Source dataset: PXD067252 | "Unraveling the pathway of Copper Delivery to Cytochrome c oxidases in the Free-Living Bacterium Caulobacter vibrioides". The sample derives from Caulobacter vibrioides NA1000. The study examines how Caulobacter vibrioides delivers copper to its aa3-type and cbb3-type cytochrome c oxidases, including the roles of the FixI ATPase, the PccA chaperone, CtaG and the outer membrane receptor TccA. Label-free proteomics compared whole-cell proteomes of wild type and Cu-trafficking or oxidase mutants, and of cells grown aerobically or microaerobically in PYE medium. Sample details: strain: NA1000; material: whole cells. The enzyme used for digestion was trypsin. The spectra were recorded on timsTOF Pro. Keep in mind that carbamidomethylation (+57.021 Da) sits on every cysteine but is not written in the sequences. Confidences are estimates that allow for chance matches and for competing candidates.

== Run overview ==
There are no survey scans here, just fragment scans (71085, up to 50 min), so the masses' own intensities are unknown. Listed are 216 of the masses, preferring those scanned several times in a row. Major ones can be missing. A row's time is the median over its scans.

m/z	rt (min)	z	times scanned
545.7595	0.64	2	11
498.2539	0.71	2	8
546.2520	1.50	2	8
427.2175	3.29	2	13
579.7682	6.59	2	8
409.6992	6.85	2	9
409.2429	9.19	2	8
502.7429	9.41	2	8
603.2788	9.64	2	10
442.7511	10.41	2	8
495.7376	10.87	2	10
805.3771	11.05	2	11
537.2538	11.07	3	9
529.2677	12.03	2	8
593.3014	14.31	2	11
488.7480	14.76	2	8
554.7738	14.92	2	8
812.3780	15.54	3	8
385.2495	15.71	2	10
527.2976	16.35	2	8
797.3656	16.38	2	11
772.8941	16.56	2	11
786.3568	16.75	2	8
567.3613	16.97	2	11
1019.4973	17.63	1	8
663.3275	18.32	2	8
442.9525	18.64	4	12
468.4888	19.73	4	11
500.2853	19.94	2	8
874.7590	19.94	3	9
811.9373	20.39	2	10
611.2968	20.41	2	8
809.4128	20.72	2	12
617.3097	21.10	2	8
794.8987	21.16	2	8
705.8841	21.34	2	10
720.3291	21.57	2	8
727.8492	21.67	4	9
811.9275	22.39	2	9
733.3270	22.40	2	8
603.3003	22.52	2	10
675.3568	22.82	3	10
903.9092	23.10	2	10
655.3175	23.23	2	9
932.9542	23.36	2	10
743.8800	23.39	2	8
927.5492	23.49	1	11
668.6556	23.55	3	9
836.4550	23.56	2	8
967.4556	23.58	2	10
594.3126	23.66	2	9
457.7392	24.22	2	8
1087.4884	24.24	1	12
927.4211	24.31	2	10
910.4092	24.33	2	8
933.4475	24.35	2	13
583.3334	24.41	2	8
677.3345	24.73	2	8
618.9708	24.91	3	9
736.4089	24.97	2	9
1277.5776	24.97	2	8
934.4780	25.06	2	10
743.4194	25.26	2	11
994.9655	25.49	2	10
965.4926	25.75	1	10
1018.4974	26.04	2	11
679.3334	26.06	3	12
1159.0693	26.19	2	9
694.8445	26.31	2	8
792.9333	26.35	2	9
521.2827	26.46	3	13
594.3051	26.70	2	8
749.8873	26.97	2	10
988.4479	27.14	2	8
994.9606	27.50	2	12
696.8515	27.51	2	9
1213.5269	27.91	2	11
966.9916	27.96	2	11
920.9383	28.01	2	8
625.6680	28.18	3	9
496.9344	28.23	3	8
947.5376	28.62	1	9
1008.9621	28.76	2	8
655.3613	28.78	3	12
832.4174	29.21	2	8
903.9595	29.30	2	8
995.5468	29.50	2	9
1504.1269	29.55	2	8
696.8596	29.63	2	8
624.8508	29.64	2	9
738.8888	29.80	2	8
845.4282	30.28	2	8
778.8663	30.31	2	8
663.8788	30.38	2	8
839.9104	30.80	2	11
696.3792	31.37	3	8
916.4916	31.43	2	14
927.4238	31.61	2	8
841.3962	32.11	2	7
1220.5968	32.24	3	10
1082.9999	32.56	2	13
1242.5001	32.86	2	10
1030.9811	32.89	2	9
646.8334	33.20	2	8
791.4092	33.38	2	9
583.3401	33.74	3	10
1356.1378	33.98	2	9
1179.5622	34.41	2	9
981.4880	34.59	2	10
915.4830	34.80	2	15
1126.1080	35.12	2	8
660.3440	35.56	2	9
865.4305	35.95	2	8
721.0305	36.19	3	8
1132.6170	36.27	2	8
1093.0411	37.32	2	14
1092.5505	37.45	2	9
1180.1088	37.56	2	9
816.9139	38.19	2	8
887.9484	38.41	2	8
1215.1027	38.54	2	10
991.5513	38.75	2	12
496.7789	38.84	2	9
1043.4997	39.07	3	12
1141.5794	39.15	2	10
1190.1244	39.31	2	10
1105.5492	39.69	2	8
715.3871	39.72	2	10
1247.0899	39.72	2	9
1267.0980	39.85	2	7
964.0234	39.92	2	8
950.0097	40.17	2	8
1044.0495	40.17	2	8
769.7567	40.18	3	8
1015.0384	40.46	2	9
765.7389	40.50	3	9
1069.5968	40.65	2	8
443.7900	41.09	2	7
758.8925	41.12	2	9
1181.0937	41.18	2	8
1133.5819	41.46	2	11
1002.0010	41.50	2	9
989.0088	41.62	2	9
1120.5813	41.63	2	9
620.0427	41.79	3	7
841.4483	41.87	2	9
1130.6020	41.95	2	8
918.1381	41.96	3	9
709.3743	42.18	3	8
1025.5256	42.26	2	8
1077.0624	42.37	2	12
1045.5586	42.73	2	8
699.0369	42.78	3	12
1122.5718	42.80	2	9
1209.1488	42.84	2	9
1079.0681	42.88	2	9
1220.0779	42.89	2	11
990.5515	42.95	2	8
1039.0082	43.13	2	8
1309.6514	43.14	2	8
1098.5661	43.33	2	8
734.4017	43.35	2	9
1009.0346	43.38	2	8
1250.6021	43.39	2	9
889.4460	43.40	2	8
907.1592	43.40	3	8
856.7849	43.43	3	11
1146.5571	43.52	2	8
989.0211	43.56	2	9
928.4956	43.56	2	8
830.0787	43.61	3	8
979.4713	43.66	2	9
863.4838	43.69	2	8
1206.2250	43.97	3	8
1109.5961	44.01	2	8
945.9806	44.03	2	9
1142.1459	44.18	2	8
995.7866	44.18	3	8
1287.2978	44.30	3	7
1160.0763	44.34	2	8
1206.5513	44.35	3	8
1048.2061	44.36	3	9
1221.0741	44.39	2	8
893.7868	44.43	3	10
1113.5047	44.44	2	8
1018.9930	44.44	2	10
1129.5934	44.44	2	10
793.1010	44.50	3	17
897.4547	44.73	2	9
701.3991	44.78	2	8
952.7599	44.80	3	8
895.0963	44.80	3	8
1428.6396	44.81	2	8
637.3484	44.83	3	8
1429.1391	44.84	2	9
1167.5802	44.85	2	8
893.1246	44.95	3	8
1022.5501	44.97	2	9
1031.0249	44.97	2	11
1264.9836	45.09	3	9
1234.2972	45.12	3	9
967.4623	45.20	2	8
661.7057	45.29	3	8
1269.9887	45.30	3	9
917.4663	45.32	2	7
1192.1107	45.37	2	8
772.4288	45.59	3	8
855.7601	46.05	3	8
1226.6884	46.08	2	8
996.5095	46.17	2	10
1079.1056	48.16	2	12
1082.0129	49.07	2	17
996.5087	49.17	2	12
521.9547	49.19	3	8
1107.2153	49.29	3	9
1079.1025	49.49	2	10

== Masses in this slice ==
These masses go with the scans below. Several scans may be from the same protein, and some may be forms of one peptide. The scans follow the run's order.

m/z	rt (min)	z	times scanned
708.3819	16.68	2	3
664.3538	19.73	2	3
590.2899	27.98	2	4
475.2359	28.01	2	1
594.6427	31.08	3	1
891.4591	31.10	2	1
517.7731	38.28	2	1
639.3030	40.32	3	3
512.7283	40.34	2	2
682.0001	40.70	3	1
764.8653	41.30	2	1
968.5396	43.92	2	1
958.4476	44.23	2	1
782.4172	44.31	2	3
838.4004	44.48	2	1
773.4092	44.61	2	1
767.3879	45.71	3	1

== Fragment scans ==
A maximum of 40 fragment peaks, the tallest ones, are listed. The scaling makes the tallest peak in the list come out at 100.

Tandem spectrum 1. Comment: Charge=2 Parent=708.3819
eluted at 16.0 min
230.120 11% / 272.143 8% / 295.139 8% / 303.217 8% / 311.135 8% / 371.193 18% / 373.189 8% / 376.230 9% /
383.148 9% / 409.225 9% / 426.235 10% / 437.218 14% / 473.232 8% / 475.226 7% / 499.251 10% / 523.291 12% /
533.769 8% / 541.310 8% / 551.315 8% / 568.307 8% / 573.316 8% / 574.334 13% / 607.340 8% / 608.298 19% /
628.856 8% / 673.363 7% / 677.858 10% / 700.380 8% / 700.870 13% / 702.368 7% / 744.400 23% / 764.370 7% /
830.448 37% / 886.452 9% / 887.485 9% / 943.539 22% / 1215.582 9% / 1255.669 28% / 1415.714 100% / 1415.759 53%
Matches:
#1 AAQTTLQEAQAKR [90%]
Source protein: Serine--tRNA ligase (serS, B8GX53)
Identified fragments: y2 at 303.217, int LQE at 371.193, b5 at 473.232, b6-H2O at 568.307, y10++ at 573.316, y7 at 830.448, y8 at 943.539, y11-H2O at 1255.669, precursor at 1415.759

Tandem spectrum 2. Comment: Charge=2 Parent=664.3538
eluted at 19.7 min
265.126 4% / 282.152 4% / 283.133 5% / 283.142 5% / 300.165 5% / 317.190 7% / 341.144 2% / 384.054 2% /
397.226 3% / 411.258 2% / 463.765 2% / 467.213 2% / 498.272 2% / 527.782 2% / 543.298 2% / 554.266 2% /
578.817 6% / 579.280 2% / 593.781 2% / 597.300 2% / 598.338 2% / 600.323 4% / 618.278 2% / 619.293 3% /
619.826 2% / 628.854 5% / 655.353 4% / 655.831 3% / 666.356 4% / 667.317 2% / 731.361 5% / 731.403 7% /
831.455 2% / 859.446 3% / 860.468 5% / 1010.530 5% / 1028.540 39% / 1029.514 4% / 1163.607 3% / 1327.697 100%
Matches:
#1 AGPDKQAAEALTR [90%]
Source protein: DNA-directed DNA polymerase (CCNA_03867, A0A0H3CCP5)
Identified fragments: b4 at 341.144, b6-H2O at 579.280, b6 at 597.300, y11++ at 600.323, y12-H2O++ at 619.826, precursor-H2O++ at 655.353, precursor-NH3++ at 655.831, y7 at 731.403, precursor at 1327.697

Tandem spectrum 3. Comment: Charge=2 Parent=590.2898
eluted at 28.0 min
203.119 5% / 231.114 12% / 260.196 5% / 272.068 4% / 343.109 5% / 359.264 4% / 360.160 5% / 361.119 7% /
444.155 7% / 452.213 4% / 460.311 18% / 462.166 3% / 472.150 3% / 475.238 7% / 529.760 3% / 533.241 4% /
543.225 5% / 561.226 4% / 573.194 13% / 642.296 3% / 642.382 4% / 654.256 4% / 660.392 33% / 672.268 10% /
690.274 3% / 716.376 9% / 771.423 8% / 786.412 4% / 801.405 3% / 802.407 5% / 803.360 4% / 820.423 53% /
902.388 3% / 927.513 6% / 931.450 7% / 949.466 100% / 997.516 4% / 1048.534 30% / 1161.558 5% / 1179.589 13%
Matches:
#1 MVECAETVLK [99%]
Source protein: Serine--tRNA ligase (serS, B8GX53)
Identified fragments: a2 at 203.119, b2 at 231.114, y2 at 260.196, int ECA-H2O at 343.109, y3 at 359.264, b3 at 360.160, int ECA at 361.119, y4 at 460.311, int CAET at 462.166, y8++ at 475.238, y6-H2O at 642.382, y6 at 660.392, y7-H2O at 802.407, y7 at 820.423, y8-H2O at 931.450, y8 at 949.466, y9 at 1048.534

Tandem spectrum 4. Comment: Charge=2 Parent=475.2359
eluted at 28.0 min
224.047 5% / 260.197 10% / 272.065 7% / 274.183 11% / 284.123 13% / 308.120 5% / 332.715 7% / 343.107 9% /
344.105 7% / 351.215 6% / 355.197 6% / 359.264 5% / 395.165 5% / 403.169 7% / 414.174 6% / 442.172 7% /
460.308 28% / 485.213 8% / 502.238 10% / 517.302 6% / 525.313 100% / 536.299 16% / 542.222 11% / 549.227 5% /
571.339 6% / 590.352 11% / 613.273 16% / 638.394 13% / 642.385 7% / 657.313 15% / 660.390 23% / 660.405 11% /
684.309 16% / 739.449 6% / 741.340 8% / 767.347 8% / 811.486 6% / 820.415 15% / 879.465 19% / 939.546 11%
Compared with scan 3, the neutral mass is about 230.11 Da lighter. The peaks in common include scan 3's y2, y3, y4, y6 and y7.
Matches:
#1 ECAETVLK [99%]
Source protein: Serine--tRNA ligase (serS, B8GX53)
Identified fragments: y2 at 260.197, b2-H2O at 272.065, b3-H2O at 343.107, y3 at 359.264, y4 at 460.308, y5-H2O at 571.339, y6-H2O at 642.385, y6 at 660.390, y7 at 820.415

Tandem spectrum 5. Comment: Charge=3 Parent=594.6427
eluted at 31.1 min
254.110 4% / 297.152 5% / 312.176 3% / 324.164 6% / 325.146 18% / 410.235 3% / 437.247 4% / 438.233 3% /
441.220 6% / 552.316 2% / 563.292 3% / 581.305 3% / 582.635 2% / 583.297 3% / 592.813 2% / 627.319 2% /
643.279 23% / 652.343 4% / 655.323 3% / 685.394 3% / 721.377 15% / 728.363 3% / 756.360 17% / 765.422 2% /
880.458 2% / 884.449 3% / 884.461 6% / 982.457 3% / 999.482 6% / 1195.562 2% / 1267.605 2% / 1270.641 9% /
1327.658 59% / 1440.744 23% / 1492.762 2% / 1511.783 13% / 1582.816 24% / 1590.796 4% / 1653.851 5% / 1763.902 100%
Matches:
#1 QAAAIGSALDKLSDEHR [99%]
Source protein: Serine--tRNA ligase (serS, B8GX53)
Identified fragments: b3-NH3 at 254.110, y2 at 312.176, b4-H2O at 324.164, b4-NH3 at 325.146, b5-H2O at 437.247, b5-NH3 at 438.233, y3 at 441.220, b7-H2O at 581.305, y10-H2O++ at 583.297, y5 at 643.279, b8-H2O at 652.343, y12-H2O++ at 655.323, y6 at 756.360, b9-H2O at 765.422, b10-H2O at 880.458, y7 at 884.461, y8-NH3 at 982.457, y8 at 999.482, y11 at 1270.641, y12 at 1327.658, y13 at 1440.744, y14 at 1511.783, y15 at 1582.816, y16 at 1653.851

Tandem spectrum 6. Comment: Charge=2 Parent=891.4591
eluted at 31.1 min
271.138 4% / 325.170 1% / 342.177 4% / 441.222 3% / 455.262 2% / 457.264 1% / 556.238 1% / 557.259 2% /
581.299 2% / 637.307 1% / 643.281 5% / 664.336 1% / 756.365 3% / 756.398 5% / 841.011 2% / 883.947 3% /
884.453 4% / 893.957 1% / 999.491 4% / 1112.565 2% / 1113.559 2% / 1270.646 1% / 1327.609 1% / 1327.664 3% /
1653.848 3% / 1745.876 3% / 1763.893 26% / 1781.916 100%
The same neutral mass as scan 5, in a different charge state and at about the same time. Shared peaks include scan 5's y3, y5, y6, y7, y8, y11, y12 and y16.
Matches:
#1 QAAAIGSALDKLSDEHR [99%]
Source protein: Serine--tRNA ligase (serS, B8GX53)
Identified fragments: b3 at 271.138, b4 at 342.177, y3 at 441.222, b5 at 455.262, y4 at 556.238, b7-H2O at 581.299, y5 at 643.281, y12++ at 664.336, y6 at 756.365, y14++ at 756.398, y7 at 884.453, y8 at 999.491, y9 at 1112.565, y9 13C at 1113.559, y11 at 1270.646, y12 at 1327.664, y16 at 1653.848, precursor at 1781.916

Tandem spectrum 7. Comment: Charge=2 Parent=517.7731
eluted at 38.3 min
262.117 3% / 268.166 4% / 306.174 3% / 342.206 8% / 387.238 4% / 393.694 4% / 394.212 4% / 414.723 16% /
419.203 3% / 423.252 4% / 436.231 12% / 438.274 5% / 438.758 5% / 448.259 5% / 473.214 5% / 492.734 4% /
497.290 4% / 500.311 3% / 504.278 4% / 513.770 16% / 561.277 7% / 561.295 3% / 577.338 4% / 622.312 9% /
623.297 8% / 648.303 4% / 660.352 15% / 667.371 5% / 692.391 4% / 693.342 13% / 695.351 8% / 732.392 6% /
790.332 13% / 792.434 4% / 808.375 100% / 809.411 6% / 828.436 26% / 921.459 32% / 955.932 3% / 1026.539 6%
Matches:
#1 ILDAWNFR [99%]
Source protein: O-antigen ligase related enzyme (CCNA_02386, A0A0H3C8Y2)
Identified fragments: int NF at 262.117, b3 at 342.206, y3-NH3 at 419.203, y3 at 436.231, y4 at 622.312, y5 at 693.342, b6-H2O at 695.351, y6 at 808.375, y7 at 921.459

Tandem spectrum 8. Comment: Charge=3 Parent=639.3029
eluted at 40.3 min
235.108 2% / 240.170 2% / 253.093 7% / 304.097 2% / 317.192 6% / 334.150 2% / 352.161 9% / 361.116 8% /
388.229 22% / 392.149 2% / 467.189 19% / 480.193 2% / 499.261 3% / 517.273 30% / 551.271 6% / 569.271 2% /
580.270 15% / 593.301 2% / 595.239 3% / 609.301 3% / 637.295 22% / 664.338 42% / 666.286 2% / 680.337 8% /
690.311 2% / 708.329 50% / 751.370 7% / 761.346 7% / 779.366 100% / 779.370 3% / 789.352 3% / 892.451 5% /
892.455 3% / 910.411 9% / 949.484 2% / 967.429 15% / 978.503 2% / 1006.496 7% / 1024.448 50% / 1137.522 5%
Matches:
#1 DHVDLGAALGGMDFEAAAR [99%]
Source protein: Serine--tRNA ligase (serS, B8GX53)
Identified fragments: b2 at 253.093, int GMD at 304.097, y3 at 317.192, b3-H2O at 334.150, b3 at 352.161, int GGMD at 361.116, y4 at 388.229, b4 at 467.189, y5-H2O at 499.261, y5 at 517.273, b12++ at 569.271, b5 at 580.270, a6 at 609.301, b6 at 637.295, y6 at 664.338, a7 at 680.337, b7-H2O at 690.311, b7 at 708.329, a8 at 751.370, b8-H2O at 761.346, b8 at 779.370, b9 at 892.451, y8 at 910.411, b10 at 949.484, y9 at 967.429, a11 at 978.503, b11 at 1006.496, y10 at 1024.448, b12 at 1137.522

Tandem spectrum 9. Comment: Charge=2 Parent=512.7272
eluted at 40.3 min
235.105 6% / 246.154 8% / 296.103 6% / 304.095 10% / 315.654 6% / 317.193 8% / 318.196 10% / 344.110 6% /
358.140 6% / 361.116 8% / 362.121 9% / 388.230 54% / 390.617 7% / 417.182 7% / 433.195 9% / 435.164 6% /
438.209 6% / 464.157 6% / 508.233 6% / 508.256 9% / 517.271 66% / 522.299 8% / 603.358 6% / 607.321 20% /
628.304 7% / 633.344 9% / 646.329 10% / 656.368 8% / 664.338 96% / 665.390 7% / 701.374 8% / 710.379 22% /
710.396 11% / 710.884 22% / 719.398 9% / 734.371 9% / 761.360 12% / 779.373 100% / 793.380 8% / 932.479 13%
Compared with scan 8, this peptide measures about 891.45 Da lighter. Recurring here: that scan's y3, y4, y5 and y6.
Matches:
#1 GGMDFEAAAR [99%]
Source protein: Serine--tRNA ligase (serS, B8GX53)
Identified fragments: y2 at 246.154, int GMD at 304.095, y3 at 317.193, b4 at 361.116, y4 at 388.230, y5 at 517.271, y6-H2O at 646.329, y6 at 664.338, y7-H2O at 761.360, y7 at 779.373

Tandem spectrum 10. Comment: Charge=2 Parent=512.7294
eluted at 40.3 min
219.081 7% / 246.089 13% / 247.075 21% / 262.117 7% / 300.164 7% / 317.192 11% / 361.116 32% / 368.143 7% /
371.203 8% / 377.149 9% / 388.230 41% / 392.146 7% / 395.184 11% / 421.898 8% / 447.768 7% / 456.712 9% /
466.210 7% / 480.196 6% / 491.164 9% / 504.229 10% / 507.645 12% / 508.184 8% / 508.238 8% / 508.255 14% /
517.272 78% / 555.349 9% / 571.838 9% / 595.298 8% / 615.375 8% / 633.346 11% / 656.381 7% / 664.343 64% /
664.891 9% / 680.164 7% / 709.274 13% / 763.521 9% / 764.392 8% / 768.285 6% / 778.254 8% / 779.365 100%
Same precursor as scan 9 and at about the same time. Recurring here: scan 9's b4, y3, y4, y5, y6 and y7.
Matches:
#1 GGMDFEAAAR [99%]
Source protein: Serine--tRNA ligase (serS, B8GX53)
Identified fragments: int MD-CO at 219.081, b3 at 246.089, int MD at 247.075, y3-NH3 at 300.164, y3 at 317.192, b4 at 361.116, y4-NH3 at 371.203, y4 at 388.230, int DFE at 392.146, b5 at 508.184, y5 at 517.272, y6 at 664.343, y7 at 779.365

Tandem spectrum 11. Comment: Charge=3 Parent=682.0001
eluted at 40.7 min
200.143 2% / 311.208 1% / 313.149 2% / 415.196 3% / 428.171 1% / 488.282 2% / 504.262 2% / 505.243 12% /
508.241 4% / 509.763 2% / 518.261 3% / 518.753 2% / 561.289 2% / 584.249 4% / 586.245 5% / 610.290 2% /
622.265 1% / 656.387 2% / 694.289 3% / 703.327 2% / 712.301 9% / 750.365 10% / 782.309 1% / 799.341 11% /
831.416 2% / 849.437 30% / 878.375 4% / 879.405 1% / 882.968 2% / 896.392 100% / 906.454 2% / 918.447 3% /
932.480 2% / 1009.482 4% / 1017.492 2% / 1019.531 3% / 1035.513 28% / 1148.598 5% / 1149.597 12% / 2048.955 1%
Matches:
#1 KTYDLEVWLPSQDMYR [99%]
Source protein: Serine--tRNA ligase (serS, B8GX53)
Identified fragments: int PSQ at 313.149, int EVW at 415.196, y8++ at 505.243, b4 at 508.241, b8++ at 518.261, y4 at 584.249, y11-H2O++ at 703.327, b6 at 750.365, y6-NH3 at 782.309, y6 at 799.341, b7 at 849.437, y7-H2O at 878.375, y7 at 896.392, y8 at 1009.482, b8 at 1035.513, b9 at 1148.598

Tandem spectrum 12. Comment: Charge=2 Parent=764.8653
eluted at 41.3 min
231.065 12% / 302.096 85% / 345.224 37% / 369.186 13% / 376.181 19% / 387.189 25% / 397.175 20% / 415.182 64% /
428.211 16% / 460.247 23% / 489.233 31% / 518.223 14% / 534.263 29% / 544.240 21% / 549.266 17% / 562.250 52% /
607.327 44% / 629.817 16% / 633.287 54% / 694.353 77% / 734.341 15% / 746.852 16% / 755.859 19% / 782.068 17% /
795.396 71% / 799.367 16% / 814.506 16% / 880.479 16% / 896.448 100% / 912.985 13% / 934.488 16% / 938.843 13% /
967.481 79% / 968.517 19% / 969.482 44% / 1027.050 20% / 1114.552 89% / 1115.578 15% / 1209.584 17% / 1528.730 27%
Matches:
#1 ADDLFATTSFDLGR [99%]
Source protein: Serine--tRNA ligase (serS, B8GX53)
Identified fragments: b3 at 302.096, y3 at 345.224, a4 at 387.189, b4-H2O at 397.175, b4 at 415.182, y4 at 460.247, b5-H2O at 544.240, y10-NH3++ at 549.266, b5 at 562.250, y5 at 607.327, b6 at 633.287, y6 at 694.353, b7 at 734.341, precursor-H2O++ at 755.859, y7 at 795.396, y8 at 896.448, y9 at 967.481, y10 at 1114.552, precursor at 1528.730

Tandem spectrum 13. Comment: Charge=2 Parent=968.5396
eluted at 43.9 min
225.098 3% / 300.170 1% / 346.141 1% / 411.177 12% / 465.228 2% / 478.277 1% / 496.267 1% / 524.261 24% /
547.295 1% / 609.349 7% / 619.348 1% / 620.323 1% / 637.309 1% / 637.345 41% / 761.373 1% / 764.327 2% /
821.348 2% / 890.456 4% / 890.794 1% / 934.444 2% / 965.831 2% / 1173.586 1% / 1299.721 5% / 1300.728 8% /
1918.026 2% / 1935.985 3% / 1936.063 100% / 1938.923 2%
Matches:
#1 SHWLIPTAEVSLTNIVR [90%]
Source protein: Serine--tRNA ligase (serS, B8GX53)
Identified fragments: b2 at 225.098, b3 at 411.177, a4 at 496.267, b4 at 524.261, a5 at 609.349, b5 at 637.345, y12 at 1299.721, y12 13C at 1300.728, precursor at 1936.063
Likely also present: MVDAEFAGIWQQVEADK (2+), giving b3 at 346.141, b7 at 764.327, b8 at 821.348, y10 at 1173.586

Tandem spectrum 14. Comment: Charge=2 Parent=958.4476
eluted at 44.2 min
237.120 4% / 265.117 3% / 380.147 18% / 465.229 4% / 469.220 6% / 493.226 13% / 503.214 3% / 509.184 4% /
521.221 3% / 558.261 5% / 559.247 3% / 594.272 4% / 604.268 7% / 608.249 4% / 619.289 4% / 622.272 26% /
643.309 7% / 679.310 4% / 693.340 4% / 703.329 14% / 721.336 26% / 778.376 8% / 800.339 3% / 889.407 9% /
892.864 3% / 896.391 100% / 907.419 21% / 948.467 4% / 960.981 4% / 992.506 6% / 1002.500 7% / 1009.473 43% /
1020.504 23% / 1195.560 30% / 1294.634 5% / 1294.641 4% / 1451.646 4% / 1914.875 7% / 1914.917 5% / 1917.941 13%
Against scan 11, the neutral mass is about 128.10 Da lighter. Shared peaks include that scan's y7 and y8. Shifted by that mass: scan 11's b4 to 380.147 (b3 here), b6 to 622.272 (b5 here), b7 to 721.336 (b6 here), b8 to 907.419 (b7 here), b9 to 1020.504 (b8 here).
Matches:
#1 TYDLEVWLPSQDMYR [99%]
Source protein: Serine--tRNA ligase (serS, B8GX53)
Identified fragments: a2 at 237.120, b2 at 265.117, b3 at 380.147, y3 at 469.220, b4 at 493.226, int YDLE at 521.221, a5 at 594.272, b5-H2O at 604.268, b5 at 622.272, a6 at 693.340, b6-H2O at 703.329, b6 at 721.336, b7-H2O at 889.407, y7 at 896.391, b7 at 907.419, a8 at 992.506, b8-H2O at 1002.500, y8 at 1009.473, b8 at 1020.504, y9 at 1195.560, y10 at 1294.634

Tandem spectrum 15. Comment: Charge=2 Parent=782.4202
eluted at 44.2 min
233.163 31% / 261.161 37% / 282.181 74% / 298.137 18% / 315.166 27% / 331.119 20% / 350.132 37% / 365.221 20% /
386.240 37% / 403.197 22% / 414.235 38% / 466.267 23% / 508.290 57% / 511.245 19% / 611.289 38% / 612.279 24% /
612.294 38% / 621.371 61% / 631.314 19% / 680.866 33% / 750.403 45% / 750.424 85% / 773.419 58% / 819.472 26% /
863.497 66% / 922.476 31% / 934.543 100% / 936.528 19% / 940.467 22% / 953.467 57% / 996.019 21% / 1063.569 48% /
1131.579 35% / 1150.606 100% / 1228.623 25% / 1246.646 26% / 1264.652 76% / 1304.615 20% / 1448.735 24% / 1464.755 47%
Matches:
#1 VSLNSEALELFVSR [99%]
Source protein: DNA-directed DNA polymerase (CCNA_03867, A0A0H3CCP5)
Identified fragments: int LF-CO at 233.163, int LF at 261.161, b3-H2O at 282.181, int SLN at 315.166, a4 at 386.240, b4 at 414.235, y4 at 508.290, b6-H2O at 612.294, y5 at 621.371, y12-NH3++ at 680.866, y6 at 750.424, precursor-H2O++ at 773.419, y7 at 863.497, y8 at 934.543, y9 at 1063.569, y10 at 1150.606, y11-H2O at 1246.646, y11 at 1264.652, y13 at 1464.755

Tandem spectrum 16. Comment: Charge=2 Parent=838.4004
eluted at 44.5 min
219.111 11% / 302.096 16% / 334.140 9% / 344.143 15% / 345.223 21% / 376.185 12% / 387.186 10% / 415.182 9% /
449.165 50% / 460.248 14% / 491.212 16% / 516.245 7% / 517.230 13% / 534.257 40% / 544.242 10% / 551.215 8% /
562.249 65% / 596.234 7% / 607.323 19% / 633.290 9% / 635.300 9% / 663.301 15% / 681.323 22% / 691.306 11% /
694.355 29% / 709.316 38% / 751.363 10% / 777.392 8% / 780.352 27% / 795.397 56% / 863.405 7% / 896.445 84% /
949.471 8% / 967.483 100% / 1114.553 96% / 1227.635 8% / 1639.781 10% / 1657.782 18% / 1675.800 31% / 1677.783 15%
Compared with scan 12, this peptide measures about 147.07 Da heavier. Recurring here: scan 12's y3, y4, y5, y6, y7, y8, y9 and y10. Shifted by that mass: scan 12's b3 to 449.165 (b4 here), b4 to 562.249 (b5 here), b5 to 709.316 (b6 here), b6 to 780.352 (b7 here).
Matches:
#1 FADDLFATTSFDLGR [99%]
Source protein: Serine--tRNA ligase (serS, B8GX53)
Identified fragments: b2 at 219.111, int ADD at 302.096, b3 at 334.140, int DDL at 344.143, y3 at 345.223, int DLF at 376.185, int ADDL at 415.182, b4 at 449.165, y4 at 460.248, int DDLF at 491.212, a5 at 534.257, b5-H2O at 544.242, b5 at 562.249, y5 at 607.323, a6 at 681.323, b6-H2O at 691.306, y6 at 694.355, b6 at 709.316, y7-H2O at 777.392, b7 at 780.352, y7 at 795.397, y8 at 896.445, y9-H2O at 949.471, y9 at 967.483, y10 at 1114.553, y11 at 1227.635, precursor at 1675.800

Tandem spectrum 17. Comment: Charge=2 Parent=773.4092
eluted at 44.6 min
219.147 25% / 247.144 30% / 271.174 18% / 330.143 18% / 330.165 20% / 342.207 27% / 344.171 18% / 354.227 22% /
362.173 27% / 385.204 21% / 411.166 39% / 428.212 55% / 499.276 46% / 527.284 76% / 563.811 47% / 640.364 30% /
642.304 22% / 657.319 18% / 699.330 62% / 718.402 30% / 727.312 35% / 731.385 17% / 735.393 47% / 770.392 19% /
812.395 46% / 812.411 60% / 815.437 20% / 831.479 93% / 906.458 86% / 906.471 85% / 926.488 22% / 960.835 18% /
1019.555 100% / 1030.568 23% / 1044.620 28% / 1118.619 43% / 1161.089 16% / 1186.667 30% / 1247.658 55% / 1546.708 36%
Matches:
#1 AAGVEVLGDVELFAR [90%]
Source protein: UDP-N-acetylmuramoylalanine--D-glutamate ligase (murD, B8H096)
Identified fragments: b5 at 428.212, b6 at 527.284, b7 at 640.364, b9 at 812.411, y8 at 906.471, y9 at 1019.555, y10 at 1118.619, y11 at 1247.658

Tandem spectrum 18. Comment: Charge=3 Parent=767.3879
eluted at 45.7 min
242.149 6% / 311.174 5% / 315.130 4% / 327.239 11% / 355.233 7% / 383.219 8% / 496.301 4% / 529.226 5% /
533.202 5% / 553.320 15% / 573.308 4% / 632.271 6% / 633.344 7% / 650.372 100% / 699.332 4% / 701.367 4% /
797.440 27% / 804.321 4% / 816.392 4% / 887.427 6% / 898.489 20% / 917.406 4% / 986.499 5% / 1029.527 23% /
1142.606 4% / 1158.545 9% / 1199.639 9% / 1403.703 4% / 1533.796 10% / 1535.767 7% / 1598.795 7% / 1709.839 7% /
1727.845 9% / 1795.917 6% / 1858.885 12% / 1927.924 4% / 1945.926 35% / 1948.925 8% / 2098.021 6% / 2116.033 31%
Matches:
#1 AIGISMQDAVDGLMTFPGLAHR [99%]
Source protein: UDP-N-acetylmuramoylalanine--D-glutamate ligase (murD, B8H096)
Identified fragments: b3 at 242.149, int QDA at 315.130, a4 at 327.239, b4 at 355.233, y3 at 383.219, y4 at 496.301, y5 at 553.320, b6 at 573.308, y6-NH3 at 633.344, y6 at 650.372, b7 at 701.367, y7 at 797.440, b8 at 816.392, b9 at 887.427, y8 at 898.489, b10 at 986.499, y9 at 1029.527, y10 at 1142.606, b12 at 1158.545, y11 at 1199.639, y16-H2O at 1709.839, y16 at 1727.845, y17 at 1858.885, y18-H2O at 1927.924, y18 at 1945.926, y20-H2O at 2098.021, y20 at 2116.033

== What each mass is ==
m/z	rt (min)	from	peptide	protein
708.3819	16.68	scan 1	AAQTTLQEAQAKR	serS
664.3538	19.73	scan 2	AGPDKQAAEALTR	DNA-directed DNA polymerase (A0A0H3CCP5)
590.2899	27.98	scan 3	MVECAETVLK	serS
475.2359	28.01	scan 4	ECAETVLK	serS
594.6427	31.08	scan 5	QAAAIGSALDKLSDEHR	serS
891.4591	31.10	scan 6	QAAAIGSALDKLSDEHR	serS
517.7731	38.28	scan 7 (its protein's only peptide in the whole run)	ILDAWNFR	O-antigen ligase related enzyme (A0A0H3C8Y2) (rests on one peptide)
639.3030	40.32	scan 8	DHVDLGAALGGMDFEAAAR	serS
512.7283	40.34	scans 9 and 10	GGMDFEAAAR	serS
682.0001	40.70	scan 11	KTYDLEVWLPSQDMYR	serS
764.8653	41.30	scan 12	ADDLFATTSFDLGR	serS
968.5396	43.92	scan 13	SHWLIPTAEVSLTNIVR	serS
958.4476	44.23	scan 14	TYDLEVWLPSQDMYR	serS
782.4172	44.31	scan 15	VSLNSEALELFVSR	DNA-directed DNA polymerase (A0A0H3CCP5)
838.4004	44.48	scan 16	FADDLFATTSFDLGR	serS
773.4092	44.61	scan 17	AAGVEVLGDVELFAR	murD
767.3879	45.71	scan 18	AIGISMQDAVDGLMTFPGLAHR	murD

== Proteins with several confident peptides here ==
- Scans 1, 3, 4, 5, 6, 8, 9, 10, 11, 12, 13, 14 and 16: 11 peptides of Serine--tRNA ligase (serS, B8GX53). These scans cover residues 39-51, 144-162, 219-233, 241-257, 280-296, 357-366 and 388-403 of its 482 residues.
- Scans 2 and 15: 2 peptides of DNA-directed DNA polymerase (CCNA_03867, A0A0H3CCP5). These scans cover residues 94-106 and 167-180 of its 350 residues.
- Scans 17 and 18: 2 peptides of UDP-N-acetylmuramoylalanine--D-glutamate ligase (murD, B8H096). These scans cover residues 91-105 and 305-326 of its 471 residues.